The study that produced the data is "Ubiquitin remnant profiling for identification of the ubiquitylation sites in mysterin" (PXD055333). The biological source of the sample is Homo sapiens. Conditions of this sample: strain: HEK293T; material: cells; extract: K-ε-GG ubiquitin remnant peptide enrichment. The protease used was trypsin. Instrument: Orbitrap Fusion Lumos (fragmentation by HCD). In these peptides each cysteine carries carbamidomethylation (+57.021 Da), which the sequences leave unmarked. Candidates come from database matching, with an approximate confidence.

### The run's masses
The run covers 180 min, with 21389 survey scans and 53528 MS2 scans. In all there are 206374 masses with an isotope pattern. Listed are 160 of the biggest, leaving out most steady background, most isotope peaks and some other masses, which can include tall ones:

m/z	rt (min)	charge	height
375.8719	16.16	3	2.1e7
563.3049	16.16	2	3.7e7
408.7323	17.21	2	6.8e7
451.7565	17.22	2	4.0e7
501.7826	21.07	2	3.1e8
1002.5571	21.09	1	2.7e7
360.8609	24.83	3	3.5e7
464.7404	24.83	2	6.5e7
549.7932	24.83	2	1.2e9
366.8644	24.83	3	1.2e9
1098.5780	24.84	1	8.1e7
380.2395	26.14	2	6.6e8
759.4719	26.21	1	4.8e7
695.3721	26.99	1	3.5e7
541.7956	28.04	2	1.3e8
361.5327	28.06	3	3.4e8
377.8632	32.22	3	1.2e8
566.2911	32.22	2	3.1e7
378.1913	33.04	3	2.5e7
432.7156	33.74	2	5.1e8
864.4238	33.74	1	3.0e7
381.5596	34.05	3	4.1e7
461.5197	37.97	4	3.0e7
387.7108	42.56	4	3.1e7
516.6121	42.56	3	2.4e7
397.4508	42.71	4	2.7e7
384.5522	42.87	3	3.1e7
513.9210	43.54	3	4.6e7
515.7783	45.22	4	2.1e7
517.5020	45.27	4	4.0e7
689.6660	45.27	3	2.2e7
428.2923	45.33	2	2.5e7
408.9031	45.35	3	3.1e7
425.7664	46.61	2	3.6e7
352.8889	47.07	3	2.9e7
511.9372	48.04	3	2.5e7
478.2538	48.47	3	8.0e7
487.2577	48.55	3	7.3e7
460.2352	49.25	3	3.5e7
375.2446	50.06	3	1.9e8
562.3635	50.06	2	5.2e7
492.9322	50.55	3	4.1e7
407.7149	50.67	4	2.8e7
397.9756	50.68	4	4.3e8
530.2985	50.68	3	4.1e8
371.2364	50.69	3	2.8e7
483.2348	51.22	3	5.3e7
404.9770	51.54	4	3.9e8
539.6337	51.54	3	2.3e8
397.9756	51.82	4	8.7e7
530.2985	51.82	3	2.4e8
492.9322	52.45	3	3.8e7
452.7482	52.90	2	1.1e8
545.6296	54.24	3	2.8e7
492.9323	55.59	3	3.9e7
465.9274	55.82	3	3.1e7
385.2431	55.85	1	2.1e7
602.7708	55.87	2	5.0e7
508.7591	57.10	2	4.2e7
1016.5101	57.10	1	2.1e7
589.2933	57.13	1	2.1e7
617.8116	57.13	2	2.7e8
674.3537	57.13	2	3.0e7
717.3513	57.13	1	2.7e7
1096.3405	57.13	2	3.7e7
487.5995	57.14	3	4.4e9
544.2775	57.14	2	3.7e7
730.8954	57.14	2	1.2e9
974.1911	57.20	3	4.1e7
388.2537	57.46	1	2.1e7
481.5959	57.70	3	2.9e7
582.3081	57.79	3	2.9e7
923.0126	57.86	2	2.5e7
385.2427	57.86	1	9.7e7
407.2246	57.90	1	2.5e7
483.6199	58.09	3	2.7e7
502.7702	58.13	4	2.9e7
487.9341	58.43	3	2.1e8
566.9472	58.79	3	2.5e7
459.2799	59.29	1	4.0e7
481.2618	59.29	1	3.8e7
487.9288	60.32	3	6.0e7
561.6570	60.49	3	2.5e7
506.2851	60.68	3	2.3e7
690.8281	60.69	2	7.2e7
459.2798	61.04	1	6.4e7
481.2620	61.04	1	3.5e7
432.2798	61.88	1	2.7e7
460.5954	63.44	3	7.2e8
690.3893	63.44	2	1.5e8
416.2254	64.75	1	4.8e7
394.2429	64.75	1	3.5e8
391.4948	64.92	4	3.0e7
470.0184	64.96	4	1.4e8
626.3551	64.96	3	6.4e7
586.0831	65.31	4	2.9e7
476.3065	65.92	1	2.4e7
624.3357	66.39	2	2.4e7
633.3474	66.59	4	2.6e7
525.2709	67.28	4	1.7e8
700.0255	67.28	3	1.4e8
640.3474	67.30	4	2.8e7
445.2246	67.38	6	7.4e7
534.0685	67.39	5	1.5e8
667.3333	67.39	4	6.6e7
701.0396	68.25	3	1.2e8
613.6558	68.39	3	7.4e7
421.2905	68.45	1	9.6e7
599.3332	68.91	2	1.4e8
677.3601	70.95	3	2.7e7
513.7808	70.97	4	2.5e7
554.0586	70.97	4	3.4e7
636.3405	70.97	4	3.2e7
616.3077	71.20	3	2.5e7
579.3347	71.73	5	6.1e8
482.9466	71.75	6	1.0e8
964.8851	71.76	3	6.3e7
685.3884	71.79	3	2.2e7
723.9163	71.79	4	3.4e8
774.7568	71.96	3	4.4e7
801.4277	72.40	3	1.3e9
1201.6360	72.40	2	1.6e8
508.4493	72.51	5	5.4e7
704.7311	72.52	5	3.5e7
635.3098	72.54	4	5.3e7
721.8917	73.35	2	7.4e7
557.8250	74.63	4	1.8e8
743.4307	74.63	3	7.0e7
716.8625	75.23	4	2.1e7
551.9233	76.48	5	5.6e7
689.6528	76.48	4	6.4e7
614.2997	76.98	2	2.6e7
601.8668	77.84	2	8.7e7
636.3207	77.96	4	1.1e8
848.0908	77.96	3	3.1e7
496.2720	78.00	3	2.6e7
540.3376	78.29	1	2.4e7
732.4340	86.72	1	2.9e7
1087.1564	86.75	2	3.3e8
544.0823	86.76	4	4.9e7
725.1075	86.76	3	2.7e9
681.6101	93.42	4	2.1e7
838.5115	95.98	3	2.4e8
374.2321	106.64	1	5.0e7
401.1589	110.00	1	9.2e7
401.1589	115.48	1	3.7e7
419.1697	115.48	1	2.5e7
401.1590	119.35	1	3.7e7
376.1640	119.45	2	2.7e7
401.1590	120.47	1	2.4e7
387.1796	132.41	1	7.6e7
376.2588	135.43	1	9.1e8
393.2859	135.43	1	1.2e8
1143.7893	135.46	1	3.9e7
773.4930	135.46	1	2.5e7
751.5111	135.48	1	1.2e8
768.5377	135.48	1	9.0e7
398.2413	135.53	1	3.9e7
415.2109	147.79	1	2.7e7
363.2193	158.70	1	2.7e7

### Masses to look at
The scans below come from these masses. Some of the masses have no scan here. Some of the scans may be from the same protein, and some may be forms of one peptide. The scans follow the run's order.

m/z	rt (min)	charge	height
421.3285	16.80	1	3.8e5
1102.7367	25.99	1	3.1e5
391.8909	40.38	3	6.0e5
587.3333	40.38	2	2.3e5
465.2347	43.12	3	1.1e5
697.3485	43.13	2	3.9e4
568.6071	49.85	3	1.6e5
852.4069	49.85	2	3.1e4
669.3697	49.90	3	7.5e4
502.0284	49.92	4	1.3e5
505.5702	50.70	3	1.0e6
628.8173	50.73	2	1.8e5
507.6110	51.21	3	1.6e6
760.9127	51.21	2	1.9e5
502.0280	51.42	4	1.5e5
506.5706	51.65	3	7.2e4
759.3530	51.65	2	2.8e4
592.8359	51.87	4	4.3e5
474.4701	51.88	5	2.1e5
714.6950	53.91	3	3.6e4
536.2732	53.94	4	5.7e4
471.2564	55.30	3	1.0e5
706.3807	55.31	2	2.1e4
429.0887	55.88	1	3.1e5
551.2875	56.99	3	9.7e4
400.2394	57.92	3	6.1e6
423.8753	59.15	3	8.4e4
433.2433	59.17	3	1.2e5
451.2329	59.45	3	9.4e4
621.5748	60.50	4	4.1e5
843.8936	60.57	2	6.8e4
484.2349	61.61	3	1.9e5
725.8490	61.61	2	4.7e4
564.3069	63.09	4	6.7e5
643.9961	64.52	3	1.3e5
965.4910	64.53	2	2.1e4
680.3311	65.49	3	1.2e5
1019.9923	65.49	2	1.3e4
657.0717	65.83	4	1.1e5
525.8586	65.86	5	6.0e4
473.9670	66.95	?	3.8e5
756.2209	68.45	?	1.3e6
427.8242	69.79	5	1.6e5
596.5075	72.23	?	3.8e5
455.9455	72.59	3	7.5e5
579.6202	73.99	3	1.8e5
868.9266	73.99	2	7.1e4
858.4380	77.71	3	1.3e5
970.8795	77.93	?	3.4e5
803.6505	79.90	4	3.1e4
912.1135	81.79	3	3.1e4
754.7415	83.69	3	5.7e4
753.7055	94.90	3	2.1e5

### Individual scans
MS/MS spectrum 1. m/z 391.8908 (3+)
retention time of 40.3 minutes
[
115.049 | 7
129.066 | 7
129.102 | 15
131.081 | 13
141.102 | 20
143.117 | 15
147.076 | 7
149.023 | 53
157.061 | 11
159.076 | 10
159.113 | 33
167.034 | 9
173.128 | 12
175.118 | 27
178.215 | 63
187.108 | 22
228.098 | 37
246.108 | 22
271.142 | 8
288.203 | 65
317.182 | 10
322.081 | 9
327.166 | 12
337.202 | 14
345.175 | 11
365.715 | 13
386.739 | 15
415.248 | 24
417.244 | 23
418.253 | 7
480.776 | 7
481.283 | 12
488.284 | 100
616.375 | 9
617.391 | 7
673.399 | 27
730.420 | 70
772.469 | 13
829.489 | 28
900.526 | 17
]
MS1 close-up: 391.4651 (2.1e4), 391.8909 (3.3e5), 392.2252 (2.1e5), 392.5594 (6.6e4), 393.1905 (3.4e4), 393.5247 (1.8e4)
Assigned peaks: 175.118 [y1 +R] | 288.203 [y2 +L] | 417.244 [y3 +E] | 488.284 [y4 +A] | 730.420 [y5 +K[GG]] | 365.715 [y5^2] | 829.489 [y6 +V] | 415.248 [y6^2] | 900.526 [y7 +A] | 187.108 [b2 +VS] | 345.175 [b4 +SA] | 327.166 [b4-H2O] | 159.113 [a2] | 317.182 [a4] | 131.081 [int. SA-CO] | 159.076 [int. SA] | 228.098 [int. SSA-H2O] | 246.108 [int. SSA]
Assignment: VSSAVK[GG]AELR, probability 0.99

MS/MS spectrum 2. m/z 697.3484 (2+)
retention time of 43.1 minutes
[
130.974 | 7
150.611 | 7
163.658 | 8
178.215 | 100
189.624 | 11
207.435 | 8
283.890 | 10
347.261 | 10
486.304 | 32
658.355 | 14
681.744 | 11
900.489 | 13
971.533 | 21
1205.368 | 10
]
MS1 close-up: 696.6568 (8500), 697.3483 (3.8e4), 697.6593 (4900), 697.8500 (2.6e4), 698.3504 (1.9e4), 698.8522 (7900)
Assigned peaks: 486.304 [y4] | 658.355 [y6 +GD] | 900.489 [y7 +K[GG]] | 971.533 [y8 +A]
Assignment: YMQAK[GG]GDPITR, probability 0.90

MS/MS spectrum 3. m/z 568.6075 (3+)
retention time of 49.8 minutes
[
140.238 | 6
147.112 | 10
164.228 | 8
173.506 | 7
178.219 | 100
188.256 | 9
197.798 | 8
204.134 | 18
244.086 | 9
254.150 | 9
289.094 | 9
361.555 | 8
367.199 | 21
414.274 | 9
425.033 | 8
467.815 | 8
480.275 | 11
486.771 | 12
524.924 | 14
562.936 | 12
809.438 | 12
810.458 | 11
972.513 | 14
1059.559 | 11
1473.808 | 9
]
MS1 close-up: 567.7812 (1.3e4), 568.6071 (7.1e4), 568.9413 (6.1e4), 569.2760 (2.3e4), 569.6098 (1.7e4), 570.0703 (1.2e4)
Assigned peaks: 147.112 [y1 +K] | 204.134 [y2 +G] | 367.199 [y3 +Y] | 480.275 [y4 +L] | 809.438 [y6 +K[GG]S] | 972.513 [y7 +Y] | 1059.559 [y8 +S] | 562.936 [p-NH3^3]
Assignment: QEVCQSYK[GG]SLYGK, probability 0.99

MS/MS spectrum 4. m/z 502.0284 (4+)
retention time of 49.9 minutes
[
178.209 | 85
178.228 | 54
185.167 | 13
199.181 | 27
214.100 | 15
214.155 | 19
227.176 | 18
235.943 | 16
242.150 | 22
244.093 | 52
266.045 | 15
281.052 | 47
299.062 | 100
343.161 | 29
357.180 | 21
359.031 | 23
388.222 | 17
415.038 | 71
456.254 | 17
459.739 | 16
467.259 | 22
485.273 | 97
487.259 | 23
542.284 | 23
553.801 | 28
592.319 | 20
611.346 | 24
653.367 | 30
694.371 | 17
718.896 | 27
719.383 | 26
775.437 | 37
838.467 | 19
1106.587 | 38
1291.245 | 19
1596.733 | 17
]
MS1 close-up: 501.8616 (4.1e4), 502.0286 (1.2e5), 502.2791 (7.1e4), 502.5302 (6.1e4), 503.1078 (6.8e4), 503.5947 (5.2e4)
Assigned peaks: 388.222 [y4] | 485.273 [y5 +P] | 1106.587 [y11] | 553.801 [y11^2] | 653.367 [y13^2 +AK] | 718.896 [y14^2 +M] | 775.437 [y15^2 +I] | 343.161 [b3 +VDQ] | 456.254 [b4 +I] | 467.259 [y5-H2O] | 357.180 [int. DQI]
Assignment: VDQIIMAKPAGGPK[GG]PPSGK, probability 0.90

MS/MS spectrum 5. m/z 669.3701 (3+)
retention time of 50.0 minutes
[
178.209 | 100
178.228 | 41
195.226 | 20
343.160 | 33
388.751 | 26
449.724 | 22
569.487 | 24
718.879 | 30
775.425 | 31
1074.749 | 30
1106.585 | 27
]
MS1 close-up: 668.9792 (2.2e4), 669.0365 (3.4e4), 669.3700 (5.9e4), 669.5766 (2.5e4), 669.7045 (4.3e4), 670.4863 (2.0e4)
Assigned peaks: 1106.585 [y11] | 718.879 [y14^2 +MAK] | 775.425 [y15^2 +I] | 343.160 [b3 +VDQ]
Assignment: VDQIIMAKPAGGPK[GG]PPSGK isolated at M+1, probability 0.45 or VDQIIMAKPAGGPKPPSGK[GG] isolated at M+1, probability 0.10

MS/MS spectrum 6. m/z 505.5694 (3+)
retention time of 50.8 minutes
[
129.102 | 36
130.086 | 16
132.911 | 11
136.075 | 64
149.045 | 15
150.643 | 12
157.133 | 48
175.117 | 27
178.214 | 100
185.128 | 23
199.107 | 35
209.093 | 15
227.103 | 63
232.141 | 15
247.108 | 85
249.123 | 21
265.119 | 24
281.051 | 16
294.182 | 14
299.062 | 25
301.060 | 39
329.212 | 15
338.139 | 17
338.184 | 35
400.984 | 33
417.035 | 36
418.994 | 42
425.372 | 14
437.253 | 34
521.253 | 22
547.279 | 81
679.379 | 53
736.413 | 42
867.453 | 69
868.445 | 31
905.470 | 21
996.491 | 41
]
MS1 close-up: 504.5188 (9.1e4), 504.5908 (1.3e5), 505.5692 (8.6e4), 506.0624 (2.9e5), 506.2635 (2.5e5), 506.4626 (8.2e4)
Assigned peaks: 175.117 [y1 +R] | 338.184 [y2 +Y] | 437.253 [y3 +V] | 736.413 [y5 +GK[GG]] | 867.453 [y6 +M] | 996.491 [y7 +E] | 547.279 [y8^2 +P] | 265.119 [a2] | 136.075 [imm(Y)]
Assignment: EYEPEMGK[GG]VYR, probability 0.99

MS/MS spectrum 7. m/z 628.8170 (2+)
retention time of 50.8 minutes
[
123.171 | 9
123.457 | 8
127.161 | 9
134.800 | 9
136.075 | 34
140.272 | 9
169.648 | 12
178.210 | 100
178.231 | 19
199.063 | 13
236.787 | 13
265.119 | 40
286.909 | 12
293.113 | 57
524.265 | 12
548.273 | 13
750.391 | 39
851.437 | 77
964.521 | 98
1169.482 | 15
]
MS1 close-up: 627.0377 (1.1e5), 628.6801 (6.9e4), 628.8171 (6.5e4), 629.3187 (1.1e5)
Assigned peaks: 750.391 [y5] | 851.437 [y6 +T] | 964.521 [y7 +L] | 293.113 [b2 +YE] | 265.119 [a2] | 136.075 [imm(Y)]
Assignment: YELTGK[GG]FER, probability 0.90

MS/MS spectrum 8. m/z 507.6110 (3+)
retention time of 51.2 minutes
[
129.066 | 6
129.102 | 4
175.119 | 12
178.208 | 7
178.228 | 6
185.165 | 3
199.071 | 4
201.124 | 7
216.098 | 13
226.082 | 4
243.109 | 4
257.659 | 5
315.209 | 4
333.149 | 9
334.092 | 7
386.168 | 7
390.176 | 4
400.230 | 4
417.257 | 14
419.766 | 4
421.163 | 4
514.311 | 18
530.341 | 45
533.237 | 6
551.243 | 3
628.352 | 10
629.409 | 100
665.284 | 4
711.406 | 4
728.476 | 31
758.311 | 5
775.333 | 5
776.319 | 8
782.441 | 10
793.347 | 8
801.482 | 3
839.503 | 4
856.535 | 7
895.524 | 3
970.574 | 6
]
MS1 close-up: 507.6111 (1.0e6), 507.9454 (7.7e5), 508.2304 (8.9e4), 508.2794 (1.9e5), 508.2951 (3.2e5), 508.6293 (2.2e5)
Assigned peaks: 175.119 [y1 +R] | 417.257 [y2 +K[GG]] | 530.341 [y3 +L] | 629.409 [y4 +V] | 315.209 [y4^2] | 728.476 [y5 +V] | 856.535 [y6 +Q] | 970.574 [y7 +N] | 216.098 [b2 +TN] | 551.243 [b5 +STF] | 665.284 [b6 +N] | 793.347 [b7 +Q] | 400.230 [y2-NH3] | 839.503 [y6-NH3] | 199.071 [b2-NH3] | 386.168 [b4-H2O] | 533.237 [b5-H2O] | 775.333 [b7-H2O] | 776.319 [b7-NH3] | 243.109 [int. NQ] | 390.176 [int. FNQ]
Assignment: TNSTFNQVVLK[GG]R, probability 0.99

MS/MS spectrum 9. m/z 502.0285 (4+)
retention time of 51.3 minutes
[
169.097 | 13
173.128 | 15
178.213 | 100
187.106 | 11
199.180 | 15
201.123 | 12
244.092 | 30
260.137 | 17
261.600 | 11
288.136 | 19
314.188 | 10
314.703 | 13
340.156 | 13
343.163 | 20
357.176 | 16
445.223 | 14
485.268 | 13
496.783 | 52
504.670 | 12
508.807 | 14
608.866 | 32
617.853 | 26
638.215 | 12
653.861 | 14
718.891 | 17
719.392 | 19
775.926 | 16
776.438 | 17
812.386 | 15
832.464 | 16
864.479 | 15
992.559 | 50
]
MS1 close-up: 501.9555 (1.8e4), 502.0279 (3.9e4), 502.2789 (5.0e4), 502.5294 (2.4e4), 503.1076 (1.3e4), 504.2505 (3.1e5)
Assigned peaks: 992.559 [y11] | 496.783 [y11^2] | 617.853 [y12^2 +K[GG]] | 718.891 [y14^2 +MA] | 343.163 [b3 +VDQ] | 187.106 [a2] | 445.223 [int. MAK[GG]] | 719.392 [y14^2 isotope]
Assignment: VDQIIMAK[GG]PAGGPKPPSGK, probability 0.90

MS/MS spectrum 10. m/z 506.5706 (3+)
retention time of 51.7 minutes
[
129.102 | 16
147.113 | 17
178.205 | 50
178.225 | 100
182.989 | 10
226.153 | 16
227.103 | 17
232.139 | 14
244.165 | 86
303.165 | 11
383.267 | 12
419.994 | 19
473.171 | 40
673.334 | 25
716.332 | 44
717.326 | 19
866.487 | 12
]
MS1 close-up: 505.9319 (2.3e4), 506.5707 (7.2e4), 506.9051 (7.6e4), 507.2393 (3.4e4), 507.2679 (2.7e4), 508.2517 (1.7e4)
Assigned peaks: 147.113 [y1 +K] | 244.165 [y2 +P] | 716.332 [y6] | 673.334 [b5] | 129.102 [y1-H2O] | 226.153 [y2-H2O] | 473.171 [int. PEMD]
Assignment: MK[GG]GLEEPEMDPK, probability 0.90

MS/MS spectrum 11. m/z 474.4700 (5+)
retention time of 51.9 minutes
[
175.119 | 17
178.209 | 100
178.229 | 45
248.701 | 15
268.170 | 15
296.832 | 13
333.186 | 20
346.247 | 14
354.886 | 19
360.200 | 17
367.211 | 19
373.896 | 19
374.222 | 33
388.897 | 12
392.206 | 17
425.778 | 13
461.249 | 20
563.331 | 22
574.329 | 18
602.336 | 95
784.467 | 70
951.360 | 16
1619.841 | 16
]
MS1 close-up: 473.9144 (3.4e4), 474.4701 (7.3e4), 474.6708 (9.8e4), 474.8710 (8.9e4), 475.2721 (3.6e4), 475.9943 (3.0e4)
Assigned peaks: 175.119 [y1 +R] | 360.200 [y3 +GQ] | 461.249 [y4 +T] | 574.329 [y5 +L] | 784.467 [y7 +PL] | 602.336 [y11^2] | 367.211 [b3-NH3] | 563.331 [b5-NH3]
Assignment: QVRPVTEK[GG]LPANHPLLTGQR, probability 0.90

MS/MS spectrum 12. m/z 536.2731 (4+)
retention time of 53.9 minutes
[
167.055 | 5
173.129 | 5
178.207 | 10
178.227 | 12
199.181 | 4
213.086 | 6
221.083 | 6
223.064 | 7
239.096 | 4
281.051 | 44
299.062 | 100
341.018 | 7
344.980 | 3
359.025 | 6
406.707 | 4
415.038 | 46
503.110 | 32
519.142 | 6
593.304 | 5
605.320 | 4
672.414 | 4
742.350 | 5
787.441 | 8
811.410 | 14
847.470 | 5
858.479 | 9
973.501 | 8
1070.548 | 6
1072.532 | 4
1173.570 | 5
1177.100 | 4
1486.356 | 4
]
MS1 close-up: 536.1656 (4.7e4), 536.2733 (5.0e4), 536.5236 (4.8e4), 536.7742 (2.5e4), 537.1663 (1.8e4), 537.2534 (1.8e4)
Assigned peaks: 672.414 [y5] | 787.441 [y6 +D] | 858.479 [y7 +A] | 973.501 [y8 +D] | 1070.548 [y9 +P] | 811.410 [b8] | 1072.532 [b10 +FN]
Assignment: GTVRPANDFNPDADAK[GG]ALR, probability 0.90

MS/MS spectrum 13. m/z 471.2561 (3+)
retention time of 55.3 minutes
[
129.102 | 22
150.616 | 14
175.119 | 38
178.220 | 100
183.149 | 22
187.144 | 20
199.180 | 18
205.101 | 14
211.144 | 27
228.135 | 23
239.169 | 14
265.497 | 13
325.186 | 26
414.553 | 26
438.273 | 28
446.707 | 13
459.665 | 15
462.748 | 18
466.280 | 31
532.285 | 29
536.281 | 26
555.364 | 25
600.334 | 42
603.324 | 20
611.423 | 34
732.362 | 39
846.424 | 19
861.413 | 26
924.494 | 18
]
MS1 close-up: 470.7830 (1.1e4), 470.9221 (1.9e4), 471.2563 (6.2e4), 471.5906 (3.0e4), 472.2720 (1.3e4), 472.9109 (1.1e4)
Assigned peaks: 175.119 [y1 +R] | 532.285 [y3 +K[GG]D] | 603.324 [y4 +A] | 732.362 [y5 +E] | 861.413 [y6 +E] | 211.144 [b2 +LP] | 438.273 [b4 +LN] | 183.149 [a2] | 325.186 [int. PLN]
Assignment: LPLNIEEAK[GG]DR, probability 0.99

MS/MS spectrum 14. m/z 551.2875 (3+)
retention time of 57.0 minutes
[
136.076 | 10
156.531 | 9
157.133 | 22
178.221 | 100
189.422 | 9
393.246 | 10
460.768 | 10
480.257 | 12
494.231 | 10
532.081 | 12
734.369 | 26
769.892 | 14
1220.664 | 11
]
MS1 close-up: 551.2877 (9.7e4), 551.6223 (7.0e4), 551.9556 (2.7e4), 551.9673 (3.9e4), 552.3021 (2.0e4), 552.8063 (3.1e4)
Assigned peaks: 393.246 [y3 +VFK] | 1220.664 [y10] | 734.369 [y12^2 +SC] | 769.892 [y13^2 +A] | 157.133 [a2]
Assignment: IASCGADK[GG]TLQVFK, probability 0.85

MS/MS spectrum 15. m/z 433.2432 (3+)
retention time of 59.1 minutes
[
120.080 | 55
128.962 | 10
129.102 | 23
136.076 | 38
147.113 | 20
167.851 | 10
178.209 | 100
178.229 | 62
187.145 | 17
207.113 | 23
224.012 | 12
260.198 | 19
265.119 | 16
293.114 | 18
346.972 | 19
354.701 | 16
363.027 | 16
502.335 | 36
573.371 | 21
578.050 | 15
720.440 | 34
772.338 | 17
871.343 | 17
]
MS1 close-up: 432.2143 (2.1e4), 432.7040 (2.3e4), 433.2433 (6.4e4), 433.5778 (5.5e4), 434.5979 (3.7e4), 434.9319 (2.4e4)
Assigned peaks: 147.113 [y1 +K] | 260.198 [y2 +L] | 502.335 [y3 +K[GG]] | 573.371 [y4 +A] | 720.440 [y5 +F] | 129.102 [y1-H2O] | 187.145 [a2] | 120.080 [imm(F)] | 136.076 [imm(Y)]
Assignment: LTAYEFAK[GG]LK, probability 0.95

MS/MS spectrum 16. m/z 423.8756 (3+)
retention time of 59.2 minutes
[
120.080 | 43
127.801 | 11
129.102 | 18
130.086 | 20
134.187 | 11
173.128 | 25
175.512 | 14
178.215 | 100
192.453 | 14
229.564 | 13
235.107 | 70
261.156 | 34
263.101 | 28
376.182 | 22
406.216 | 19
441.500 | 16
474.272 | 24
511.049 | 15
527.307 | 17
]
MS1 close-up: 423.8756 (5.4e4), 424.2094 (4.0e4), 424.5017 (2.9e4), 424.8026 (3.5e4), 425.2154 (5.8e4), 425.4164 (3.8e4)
Assigned peaks: no ion series assigned
Assignment: unknown

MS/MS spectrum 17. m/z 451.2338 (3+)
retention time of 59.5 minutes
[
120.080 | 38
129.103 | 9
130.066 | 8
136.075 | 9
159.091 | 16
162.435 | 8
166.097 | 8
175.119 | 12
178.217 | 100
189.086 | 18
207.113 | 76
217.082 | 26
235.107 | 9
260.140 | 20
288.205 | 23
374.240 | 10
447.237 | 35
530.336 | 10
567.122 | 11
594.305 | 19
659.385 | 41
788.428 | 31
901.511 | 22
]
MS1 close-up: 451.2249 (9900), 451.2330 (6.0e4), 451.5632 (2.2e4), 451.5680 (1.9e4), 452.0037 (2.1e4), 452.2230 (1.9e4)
Assigned peaks: 175.119 [y1 +R] | 288.205 [y2 +I] | 530.336 [y3 +K[GG]] | 659.385 [y4 +E] | 788.428 [y5 +E] | 901.511 [y6 +L] | 235.107 [b2 +SF] | 207.113 [a2] | 189.086 [int. SE-CO] | 217.082 [int. SE] | 120.080 [imm(F)]
Assignment: SFSELEEK[GG]IR, probability 0.99

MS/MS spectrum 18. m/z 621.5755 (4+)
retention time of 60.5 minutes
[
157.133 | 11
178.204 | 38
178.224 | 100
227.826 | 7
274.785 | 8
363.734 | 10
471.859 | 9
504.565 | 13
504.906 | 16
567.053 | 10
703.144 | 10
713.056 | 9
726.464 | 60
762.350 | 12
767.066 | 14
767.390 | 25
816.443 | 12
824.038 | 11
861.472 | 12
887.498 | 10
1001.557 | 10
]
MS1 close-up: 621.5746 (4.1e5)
Assigned peaks: 726.464 [y5] | 363.734 [y5^2] | 861.472 [y14^2] | 767.066 [y19^3] | 762.350 [b7] | 504.565 [b14^3] | 157.133 [a2]
Assignment: AISHEHSPSDLEAHFVPLVK[GG]R, probability 0.60

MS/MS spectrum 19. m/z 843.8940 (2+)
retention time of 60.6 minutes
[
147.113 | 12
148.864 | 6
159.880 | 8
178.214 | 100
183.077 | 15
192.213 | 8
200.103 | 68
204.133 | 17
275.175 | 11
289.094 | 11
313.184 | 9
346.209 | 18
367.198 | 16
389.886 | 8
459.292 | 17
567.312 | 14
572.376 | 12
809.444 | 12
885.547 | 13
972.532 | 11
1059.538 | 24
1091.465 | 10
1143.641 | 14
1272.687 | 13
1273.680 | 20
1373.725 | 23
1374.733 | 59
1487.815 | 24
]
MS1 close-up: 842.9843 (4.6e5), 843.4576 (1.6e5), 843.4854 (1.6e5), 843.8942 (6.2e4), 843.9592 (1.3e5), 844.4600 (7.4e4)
Compared with scan 3, this peptide measures about 17.03 Da lighter. Recurring here: that scan's y1, y2, y3, y6, y7 and y8.
Assigned peaks: 147.113 [y1 +K] | 204.133 [y2 +G] | 367.198 [y3 +Y] | 567.312 [y5 +SL] | 809.444 [y6 +K[GG]] | 972.532 [y7 +Y] | 1059.538 [y8 +S]
Assignment: [Gln->pyro-Glu]-QEVCQSYK[GG]SLYGK, probability 0.99

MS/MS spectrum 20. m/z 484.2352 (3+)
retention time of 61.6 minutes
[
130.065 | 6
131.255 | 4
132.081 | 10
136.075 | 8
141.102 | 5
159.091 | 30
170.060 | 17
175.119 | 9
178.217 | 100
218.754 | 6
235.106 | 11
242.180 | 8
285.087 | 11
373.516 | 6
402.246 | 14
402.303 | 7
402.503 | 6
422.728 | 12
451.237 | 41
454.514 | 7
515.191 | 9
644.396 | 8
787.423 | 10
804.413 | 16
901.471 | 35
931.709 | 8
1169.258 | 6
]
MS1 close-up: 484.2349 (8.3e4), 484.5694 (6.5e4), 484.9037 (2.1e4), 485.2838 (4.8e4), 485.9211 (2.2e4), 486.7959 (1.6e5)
Assigned peaks: 175.119 [y1 +R] | 402.246 [y3 +NL] | 804.413 [y5 +CK[GG]] | 901.471 [y6 +P] | 451.237 [y6^2] | 159.091 [imm(W)]
Assignment: WDFTPCK[GG]NLR, probability 0.99

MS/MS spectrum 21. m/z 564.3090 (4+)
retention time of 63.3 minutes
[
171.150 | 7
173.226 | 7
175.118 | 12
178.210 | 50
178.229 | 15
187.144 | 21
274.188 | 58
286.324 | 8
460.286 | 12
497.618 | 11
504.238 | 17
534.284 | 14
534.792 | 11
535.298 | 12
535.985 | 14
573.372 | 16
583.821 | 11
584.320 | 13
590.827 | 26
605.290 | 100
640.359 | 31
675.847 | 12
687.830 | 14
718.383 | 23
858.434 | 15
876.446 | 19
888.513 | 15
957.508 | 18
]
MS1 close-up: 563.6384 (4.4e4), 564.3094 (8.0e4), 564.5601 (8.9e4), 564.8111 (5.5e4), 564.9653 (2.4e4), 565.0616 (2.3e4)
Assigned peaks: 175.118 [y1 +R] | 274.188 [y2 +V] | 504.238 [y4 +DD] | 605.290 [y5 +T] | 718.383 [y6 +I] | 876.446 [y8 +GT] | 590.827 [b10^2] | 640.359 [b11^2 +V] | 584.320 [b16^3] | 858.434 [y8-H2O] | 957.508 [y9-H2O] | 535.298 [b5-H2O]
Assignment: LPGRENK[GG]TAVVVGTITDDVR, probability 0.90

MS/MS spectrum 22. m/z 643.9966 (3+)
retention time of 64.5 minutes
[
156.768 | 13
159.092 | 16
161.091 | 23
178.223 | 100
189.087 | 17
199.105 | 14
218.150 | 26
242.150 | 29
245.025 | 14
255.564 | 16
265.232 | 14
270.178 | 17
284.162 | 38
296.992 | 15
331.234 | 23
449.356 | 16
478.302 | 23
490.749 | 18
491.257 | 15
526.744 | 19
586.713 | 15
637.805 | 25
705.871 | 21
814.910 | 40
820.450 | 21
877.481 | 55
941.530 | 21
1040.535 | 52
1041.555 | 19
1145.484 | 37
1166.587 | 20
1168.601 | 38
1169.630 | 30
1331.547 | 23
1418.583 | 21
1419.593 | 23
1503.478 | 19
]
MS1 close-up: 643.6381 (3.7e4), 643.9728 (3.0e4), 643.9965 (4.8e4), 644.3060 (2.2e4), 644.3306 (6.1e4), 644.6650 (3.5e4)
Assigned peaks: 218.150 [y2 +AK] | 331.234 [y3 +L] | 478.302 [y4 +F] | 820.450 [y7 +NEV] | 877.481 [y8 +G] | 1040.535 [y9 +Y] | 1168.601 [y10 +Q] | 705.871 [y11^2 +K[GG]] | 814.910 [y13^2 +MS] | 189.087 [b2 +TS] | 284.162 [b3-H2O] | 161.091 [a2]
Assignment: TSIMSK[GG]QYGNEVFLAK, probability 0.99

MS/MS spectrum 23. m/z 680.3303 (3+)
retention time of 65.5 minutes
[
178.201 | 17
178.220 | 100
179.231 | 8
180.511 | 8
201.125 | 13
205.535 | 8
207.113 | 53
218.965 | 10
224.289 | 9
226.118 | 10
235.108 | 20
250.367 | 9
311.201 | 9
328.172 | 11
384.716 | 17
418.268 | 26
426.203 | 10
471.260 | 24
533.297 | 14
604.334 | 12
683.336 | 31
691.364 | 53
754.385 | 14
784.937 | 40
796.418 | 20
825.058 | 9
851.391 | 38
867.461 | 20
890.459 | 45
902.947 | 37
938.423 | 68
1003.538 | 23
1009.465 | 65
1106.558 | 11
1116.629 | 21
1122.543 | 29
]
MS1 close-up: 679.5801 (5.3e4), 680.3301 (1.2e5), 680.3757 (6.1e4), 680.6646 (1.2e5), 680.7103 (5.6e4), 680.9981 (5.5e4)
Assigned peaks: 418.268 [y4] | 533.297 [y5 +D] | 604.334 [y6 +A] | 691.364 [y7 +S] | 851.391 [y8 +C] | 426.203 [y8^2] | 938.423 [y9 +S] | 1009.465 [y10 +A] | 1122.543 [y11 +L] | 902.947 [y16^2] | 235.108 [b2 +FS] | 201.125 [y4-NH3^2] | 207.113 [a2] | 471.260 [int. DK[GG]L] | 683.336 [int. PDDK[GG]L] | 796.418 [int. PDDK[GG]LL]
Assignment: FSPDDK[GG]LLASCSADGTLK, probability 0.99

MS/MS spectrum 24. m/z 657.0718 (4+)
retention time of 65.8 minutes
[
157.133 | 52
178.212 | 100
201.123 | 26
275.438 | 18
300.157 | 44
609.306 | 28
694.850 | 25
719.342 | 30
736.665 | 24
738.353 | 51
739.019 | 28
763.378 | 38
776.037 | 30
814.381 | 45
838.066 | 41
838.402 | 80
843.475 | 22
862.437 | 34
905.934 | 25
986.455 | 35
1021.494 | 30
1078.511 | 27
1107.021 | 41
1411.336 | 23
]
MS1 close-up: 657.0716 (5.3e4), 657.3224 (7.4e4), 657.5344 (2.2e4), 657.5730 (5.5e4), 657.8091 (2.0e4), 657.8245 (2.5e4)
Assigned peaks: 862.437 [y7] | 694.850 [y10^2 +K[GG]HF] | 763.378 [y11^2 +H] | 1021.494 [y15^2] | 1078.511 [y16^2 +N] | 719.342 [y16^3] | 1107.021 [y17^2 +G] | 738.353 [y17^3] | 776.037 [y18^3 +L] | 814.381 [y19^3 +D] | 838.066 [y20^3 +A] | 300.157 [b3 +IAD] | 157.133 [a2] | 838.402 [y20^3 isotope]
Assignment: IADLGNACWVHK[GG]HFTEDIQTR, probability 0.90

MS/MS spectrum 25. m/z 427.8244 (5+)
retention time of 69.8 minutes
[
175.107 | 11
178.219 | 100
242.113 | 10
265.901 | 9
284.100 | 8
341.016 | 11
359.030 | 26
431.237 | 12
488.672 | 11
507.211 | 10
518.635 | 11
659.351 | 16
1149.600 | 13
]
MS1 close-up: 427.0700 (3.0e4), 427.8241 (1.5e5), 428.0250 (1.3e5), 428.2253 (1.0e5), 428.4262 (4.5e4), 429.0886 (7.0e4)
Assigned peaks: 431.237 [y3 +HFK] | 659.351 [y5 +DL] | 1149.600 [y8 +TFK[GG]] | 242.113 [b3-H2O] | 175.107 [a2]
Assignment: TTGIVETHFTFK[GG]DLHFK, probability 0.60

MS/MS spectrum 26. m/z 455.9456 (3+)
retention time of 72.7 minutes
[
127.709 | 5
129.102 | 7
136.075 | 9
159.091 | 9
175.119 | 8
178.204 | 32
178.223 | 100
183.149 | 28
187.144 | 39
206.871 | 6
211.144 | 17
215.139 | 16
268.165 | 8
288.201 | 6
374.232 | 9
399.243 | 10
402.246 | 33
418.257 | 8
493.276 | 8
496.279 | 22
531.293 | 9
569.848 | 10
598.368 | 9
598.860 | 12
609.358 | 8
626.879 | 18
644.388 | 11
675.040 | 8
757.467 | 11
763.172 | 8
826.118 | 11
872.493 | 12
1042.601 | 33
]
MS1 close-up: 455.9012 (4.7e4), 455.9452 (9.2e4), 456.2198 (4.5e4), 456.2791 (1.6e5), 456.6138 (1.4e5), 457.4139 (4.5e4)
Assigned peaks: 175.119 [y1 +R] | 288.201 [y2 +L] | 402.246 [y3 +N] | 644.388 [y4 +K[GG]] | 757.467 [y5 +L] | 872.493 [y6 +D] | 1042.601 [y8 +GL] | 626.879 [y10^2 +PL] | 211.144 [b2 +IP] | 609.358 [b6] | 183.149 [a2] | 268.165 [int. PLG] | 496.279 [int. PLGLD]
Assignment: IPLGLDLK[GG]NLR, probability 0.99

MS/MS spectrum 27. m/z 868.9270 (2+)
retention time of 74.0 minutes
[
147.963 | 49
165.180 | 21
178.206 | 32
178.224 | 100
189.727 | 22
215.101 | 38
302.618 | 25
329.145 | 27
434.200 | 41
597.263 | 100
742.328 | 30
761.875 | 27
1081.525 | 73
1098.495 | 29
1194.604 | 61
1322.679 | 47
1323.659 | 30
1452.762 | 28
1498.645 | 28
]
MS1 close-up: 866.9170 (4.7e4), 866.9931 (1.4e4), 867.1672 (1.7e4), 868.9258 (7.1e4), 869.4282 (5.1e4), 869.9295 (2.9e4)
Assigned peaks: 434.200 [y4] | 597.263 [y5 +Y] | 1081.525 [y8 +EK[GG]I] | 1194.604 [y9 +L] | 1322.679 [y10 +Q] | 761.875 [y12^2 +AE] | 215.101 [b2 +DV] | 329.145 [int. AEQ]
Assignment: DVAEQLEK[GG]IYGSDR, probability 0.90

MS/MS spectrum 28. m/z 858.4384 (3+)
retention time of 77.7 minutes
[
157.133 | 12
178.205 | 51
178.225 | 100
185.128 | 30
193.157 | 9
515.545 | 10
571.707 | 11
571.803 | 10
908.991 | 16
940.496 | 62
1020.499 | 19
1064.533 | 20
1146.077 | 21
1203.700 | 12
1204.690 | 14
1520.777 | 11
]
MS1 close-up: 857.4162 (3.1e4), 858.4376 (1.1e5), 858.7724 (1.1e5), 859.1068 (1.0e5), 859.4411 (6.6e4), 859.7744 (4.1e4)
Assigned peaks: 1203.700 [y10] | 940.496 [y16^2] | 1020.499 [y17^2 +C] | 185.128 [b2 +IA] | 157.133 [a2]
Assignment: IAVYSCPFDGM[Oxidation]ITETKGTVLIK[GG], probability 0.30 or IAVYSCPFDGM[Oxidation]ITETK[GG]GTVLIK, probability 0.30

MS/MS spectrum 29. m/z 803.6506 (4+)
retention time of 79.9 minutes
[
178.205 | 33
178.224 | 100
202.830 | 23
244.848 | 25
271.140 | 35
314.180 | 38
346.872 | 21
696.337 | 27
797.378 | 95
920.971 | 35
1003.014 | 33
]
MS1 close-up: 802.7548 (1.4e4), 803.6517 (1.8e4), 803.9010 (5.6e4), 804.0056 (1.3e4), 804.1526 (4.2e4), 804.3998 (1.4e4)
Assigned peaks: 696.337 [y6] | 797.378 [y7 +T] | 314.180 [b2 +AK[GG]] | 920.971 [b15^2]
Assignment: AK[GG]PEPDILEEEKIYAYPSNITSETGFR, probability 0.60

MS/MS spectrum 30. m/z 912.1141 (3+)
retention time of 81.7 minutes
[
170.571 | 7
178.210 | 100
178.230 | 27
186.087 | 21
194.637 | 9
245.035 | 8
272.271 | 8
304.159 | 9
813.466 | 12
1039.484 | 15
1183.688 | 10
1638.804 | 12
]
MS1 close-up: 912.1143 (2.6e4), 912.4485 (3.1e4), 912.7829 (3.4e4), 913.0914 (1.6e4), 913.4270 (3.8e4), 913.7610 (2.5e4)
Assigned peaks: 304.159 [y2 +ER] | 186.087 [b2 +GQ]
Assignment: GQYPVFNQYPK[GG]FIVDYQTQER, probability 0.60

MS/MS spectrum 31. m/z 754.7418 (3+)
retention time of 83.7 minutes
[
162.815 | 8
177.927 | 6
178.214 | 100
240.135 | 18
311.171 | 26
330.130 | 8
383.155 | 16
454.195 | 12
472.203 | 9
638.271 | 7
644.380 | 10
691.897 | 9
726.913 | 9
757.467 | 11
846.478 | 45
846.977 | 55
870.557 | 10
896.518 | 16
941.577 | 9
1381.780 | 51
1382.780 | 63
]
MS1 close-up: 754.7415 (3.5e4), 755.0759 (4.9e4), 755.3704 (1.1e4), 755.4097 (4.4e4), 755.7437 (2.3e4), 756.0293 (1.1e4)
Assigned peaks: 644.380 [y4] | 757.467 [y5 +L] | 870.557 [y6 +L] | 1381.780 [y11] | 726.913 [y12^2 +A] | 846.478 [y15^2 +PAA] | 330.130 [b3 +EEA] | 472.203 [b5 +AA] | 383.155 [b4-H2O] | 454.195 [b5-H2O] | 240.135 [int. PAA] | 311.171 [int. PAAA] | 846.977 [y15^2 isotope] | 1382.780 [y11 isotope]
Assignment: EEAAAVPAAAPDDLALLK[GG]NLR, probability 0.90

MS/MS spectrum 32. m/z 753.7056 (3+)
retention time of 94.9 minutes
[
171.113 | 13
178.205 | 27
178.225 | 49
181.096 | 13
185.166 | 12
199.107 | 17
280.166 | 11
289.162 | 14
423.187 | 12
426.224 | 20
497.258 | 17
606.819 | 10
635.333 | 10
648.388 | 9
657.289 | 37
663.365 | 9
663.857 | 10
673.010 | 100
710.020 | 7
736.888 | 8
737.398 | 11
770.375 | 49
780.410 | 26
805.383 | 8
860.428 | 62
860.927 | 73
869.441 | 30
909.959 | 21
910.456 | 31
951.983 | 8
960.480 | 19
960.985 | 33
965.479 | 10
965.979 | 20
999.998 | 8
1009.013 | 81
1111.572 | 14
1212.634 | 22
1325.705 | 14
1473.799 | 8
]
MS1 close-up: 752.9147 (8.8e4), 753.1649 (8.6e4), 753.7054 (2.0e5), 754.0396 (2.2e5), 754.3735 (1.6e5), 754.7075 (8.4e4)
Assigned peaks: 289.162 [y3 +GGR] | 426.224 [y4 +H] | 497.258 [y5 +A] | 657.289 [y6 +C] | 770.375 [y7 +L] | 869.441 [y8 +V] | 1111.572 [y9 +K[GG]] | 1212.634 [y10 +T] | 606.819 [y10^2] | 1325.705 [y11 +L] | 663.365 [y11^2] | 736.888 [y12^2 +F] | 780.410 [y13^2 +S] | 860.428 [y14^2 +C] | 909.959 [y15^2 +V] | 960.480 [y16^2 +T] | 1009.013 [y17^2 +P] | 673.010 [y17^3] | 951.983 [y16-NH3^2] | 999.998 [y17-H2O^2] | 423.187 [b4-H2O] | 171.113 [int. PT-CO] | 181.096 [int. PT-H2O] | 199.107 [int. PT] | 860.927 [y14^2 isotope] | 910.456 [y15^2 isotope] | 960.985 [y16^2 isotope]
Assignment: [Acetyl]-AEPTVCSFLTK[GG]VLCAHGGR, probability 0.99

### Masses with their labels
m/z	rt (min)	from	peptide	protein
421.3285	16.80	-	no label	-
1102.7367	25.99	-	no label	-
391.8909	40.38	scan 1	VSSAVK[GG]AELR	PPP2R1A
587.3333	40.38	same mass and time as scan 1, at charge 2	VSSAVK[GG]AELR	PPP2R1A
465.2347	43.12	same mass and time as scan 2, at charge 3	YMQAK[GG]GDPITR	POGK
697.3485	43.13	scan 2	YMQAK[GG]GDPITR	POGK
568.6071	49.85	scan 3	QEVCQSYK[GG]SLYGK	ANXA6
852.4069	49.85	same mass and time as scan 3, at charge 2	QEVCQSYK[GG]SLYGK	ANXA6
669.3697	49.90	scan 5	VDQIIMAKPAGGPK[GG]PPSGK isolated at M+1 (only a guess)	CCT8, if the peptide is right
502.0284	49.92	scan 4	VDQIIMAKPAGGPK[GG]PPSGK	CCT8
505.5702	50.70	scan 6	EYEPEMGK[GG]VYR	ATP2A2 (or a close relative)
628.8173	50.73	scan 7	YELTGK[GG]FER	ANXA6
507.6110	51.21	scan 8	TNSTFNQVVLK[GG]R	RPL18
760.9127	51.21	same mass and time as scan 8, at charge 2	TNSTFNQVVLK[GG]R	RPL18
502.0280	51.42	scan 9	VDQIIMAK[GG]PAGGPKPPSGK	CCT8
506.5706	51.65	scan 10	MK[GG]GLEEPEMDPK	HNRNPUL2
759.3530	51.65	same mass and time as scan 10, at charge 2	MK[GG]GLEEPEMDPK	HNRNPUL2
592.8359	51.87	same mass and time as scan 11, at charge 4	QVRPVTEK[GG]LPANHPLLTGQR	ATP6V1A
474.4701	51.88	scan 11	QVRPVTEK[GG]LPANHPLLTGQR	ATP6V1A
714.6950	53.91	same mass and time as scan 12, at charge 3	GTVRPANDFNPDADAK[GG]ALR	ANXA6
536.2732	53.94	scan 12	GTVRPANDFNPDADAK[GG]ALR	ANXA6
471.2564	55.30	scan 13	LPLNIEEAK[GG]DR	APAF1
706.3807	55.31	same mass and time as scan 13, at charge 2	LPLNIEEAK[GG]DR	APAF1
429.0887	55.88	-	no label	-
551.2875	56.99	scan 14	IASCGADK[GG]TLQVFK	APAF1
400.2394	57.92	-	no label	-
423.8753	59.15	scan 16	no label	-
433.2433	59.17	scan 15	LTAYEFAK[GG]LK	HSD17B11
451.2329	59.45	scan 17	SFSELEEK[GG]IR	ULK3
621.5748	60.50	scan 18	AISHEHSPSDLEAHFVPLVK[GG]R (uncertain)	PPP2R1A, if the peptide is right
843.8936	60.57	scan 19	[Gln->pyro-Glu]-QEVCQSYK[GG]SLYGK	ANXA6
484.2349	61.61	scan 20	WDFTPCK[GG]NLR	ATP6V1A
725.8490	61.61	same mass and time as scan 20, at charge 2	WDFTPCK[GG]NLR	ATP6V1A
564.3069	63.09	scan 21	LPGRENK[GG]TAVVVGTITDDVR	RPL18
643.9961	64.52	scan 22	TSIMSK[GG]QYGNEVFLAK	CCT8
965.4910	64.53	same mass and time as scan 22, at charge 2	TSIMSK[GG]QYGNEVFLAK	CCT8
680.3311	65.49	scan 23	FSPDDK[GG]LLASCSADGTLK	APAF1
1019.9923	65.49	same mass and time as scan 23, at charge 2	FSPDDK[GG]LLASCSADGTLK	APAF1
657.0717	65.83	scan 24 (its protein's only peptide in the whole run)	IADLGNACWVHK[GG]HFTEDIQTR	SRPK1 (or a close relative) (rests on one peptide)
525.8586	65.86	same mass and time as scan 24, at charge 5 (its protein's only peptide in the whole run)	IADLGNACWVHK[GG]HFTEDIQTR	SRPK1 (or a close relative) (rests on one peptide)
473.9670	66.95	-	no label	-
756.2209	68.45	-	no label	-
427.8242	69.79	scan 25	TTGIVETHFTFK[GG]DLHFK (uncertain)	GNAI1 (or a close relative), if the peptide is right
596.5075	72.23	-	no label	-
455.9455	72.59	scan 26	IPLGLDLK[GG]NLR	SUGP2
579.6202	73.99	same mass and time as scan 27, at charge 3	DVAEQLEK[GG]IYGSDR	DPM1
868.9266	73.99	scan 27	DVAEQLEK[GG]IYGSDR	DPM1
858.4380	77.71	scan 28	IAVYSCPFDGM[Oxidation]ITETKGTVLIK[GG] (only a guess)	CCT8, if the peptide is right
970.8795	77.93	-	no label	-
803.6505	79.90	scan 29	AK[GG]PEPDILEEEKIYAYPSNITSETGFR (uncertain)	TMEM192, if the peptide is right
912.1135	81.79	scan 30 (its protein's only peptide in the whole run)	GQYPVFNQYPK[GG]FIVDYQTQER (uncertain)	TBC1D31, if the peptide is right (rests on one peptide)
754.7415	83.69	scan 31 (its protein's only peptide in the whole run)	EEAAAVPAAAPDDLALLK[GG]NLR	MTDH (rests on one peptide)
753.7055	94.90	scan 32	[Acetyl]-AEPTVCSFLTK[GG]VLCAHGGR	ZC3HAV1L

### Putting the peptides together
- Scans 3, 7, 12 and 19: 3 peptides of Annexin A6 (ANXA6, P08133). These scans cover residues 56-68, 76-84 and 355-373 of its 673 residues.
- Scans 4, 9 and 22: 2 peptides of T-complex protein 1 subunit theta (CCT8, P50990). These scans cover residues 166-181 and 521-539 of its 548 residues. Scans 5 and 28 may belong here too.
- Scans 8 and 21: 2 peptides of Large ribosomal subunit protein eL18 (RPL18, Q07020). These scans cover residues 39-50 and 72-91 of its 188 residues.
- Scans 11 and 20: 2 peptides of V-type proton ATPase catalytic subunit A (ATP6V1A, P38606). These scans cover residues 133-142 and 213-232 of its 617 residues.
- Scans 13, 14 and 23: 3 peptides of Apoptotic protease-activating factor 1 (APAF1, O14727). These scans cover residues 216-226, 630-643 and 751-768 of its 1248 residues.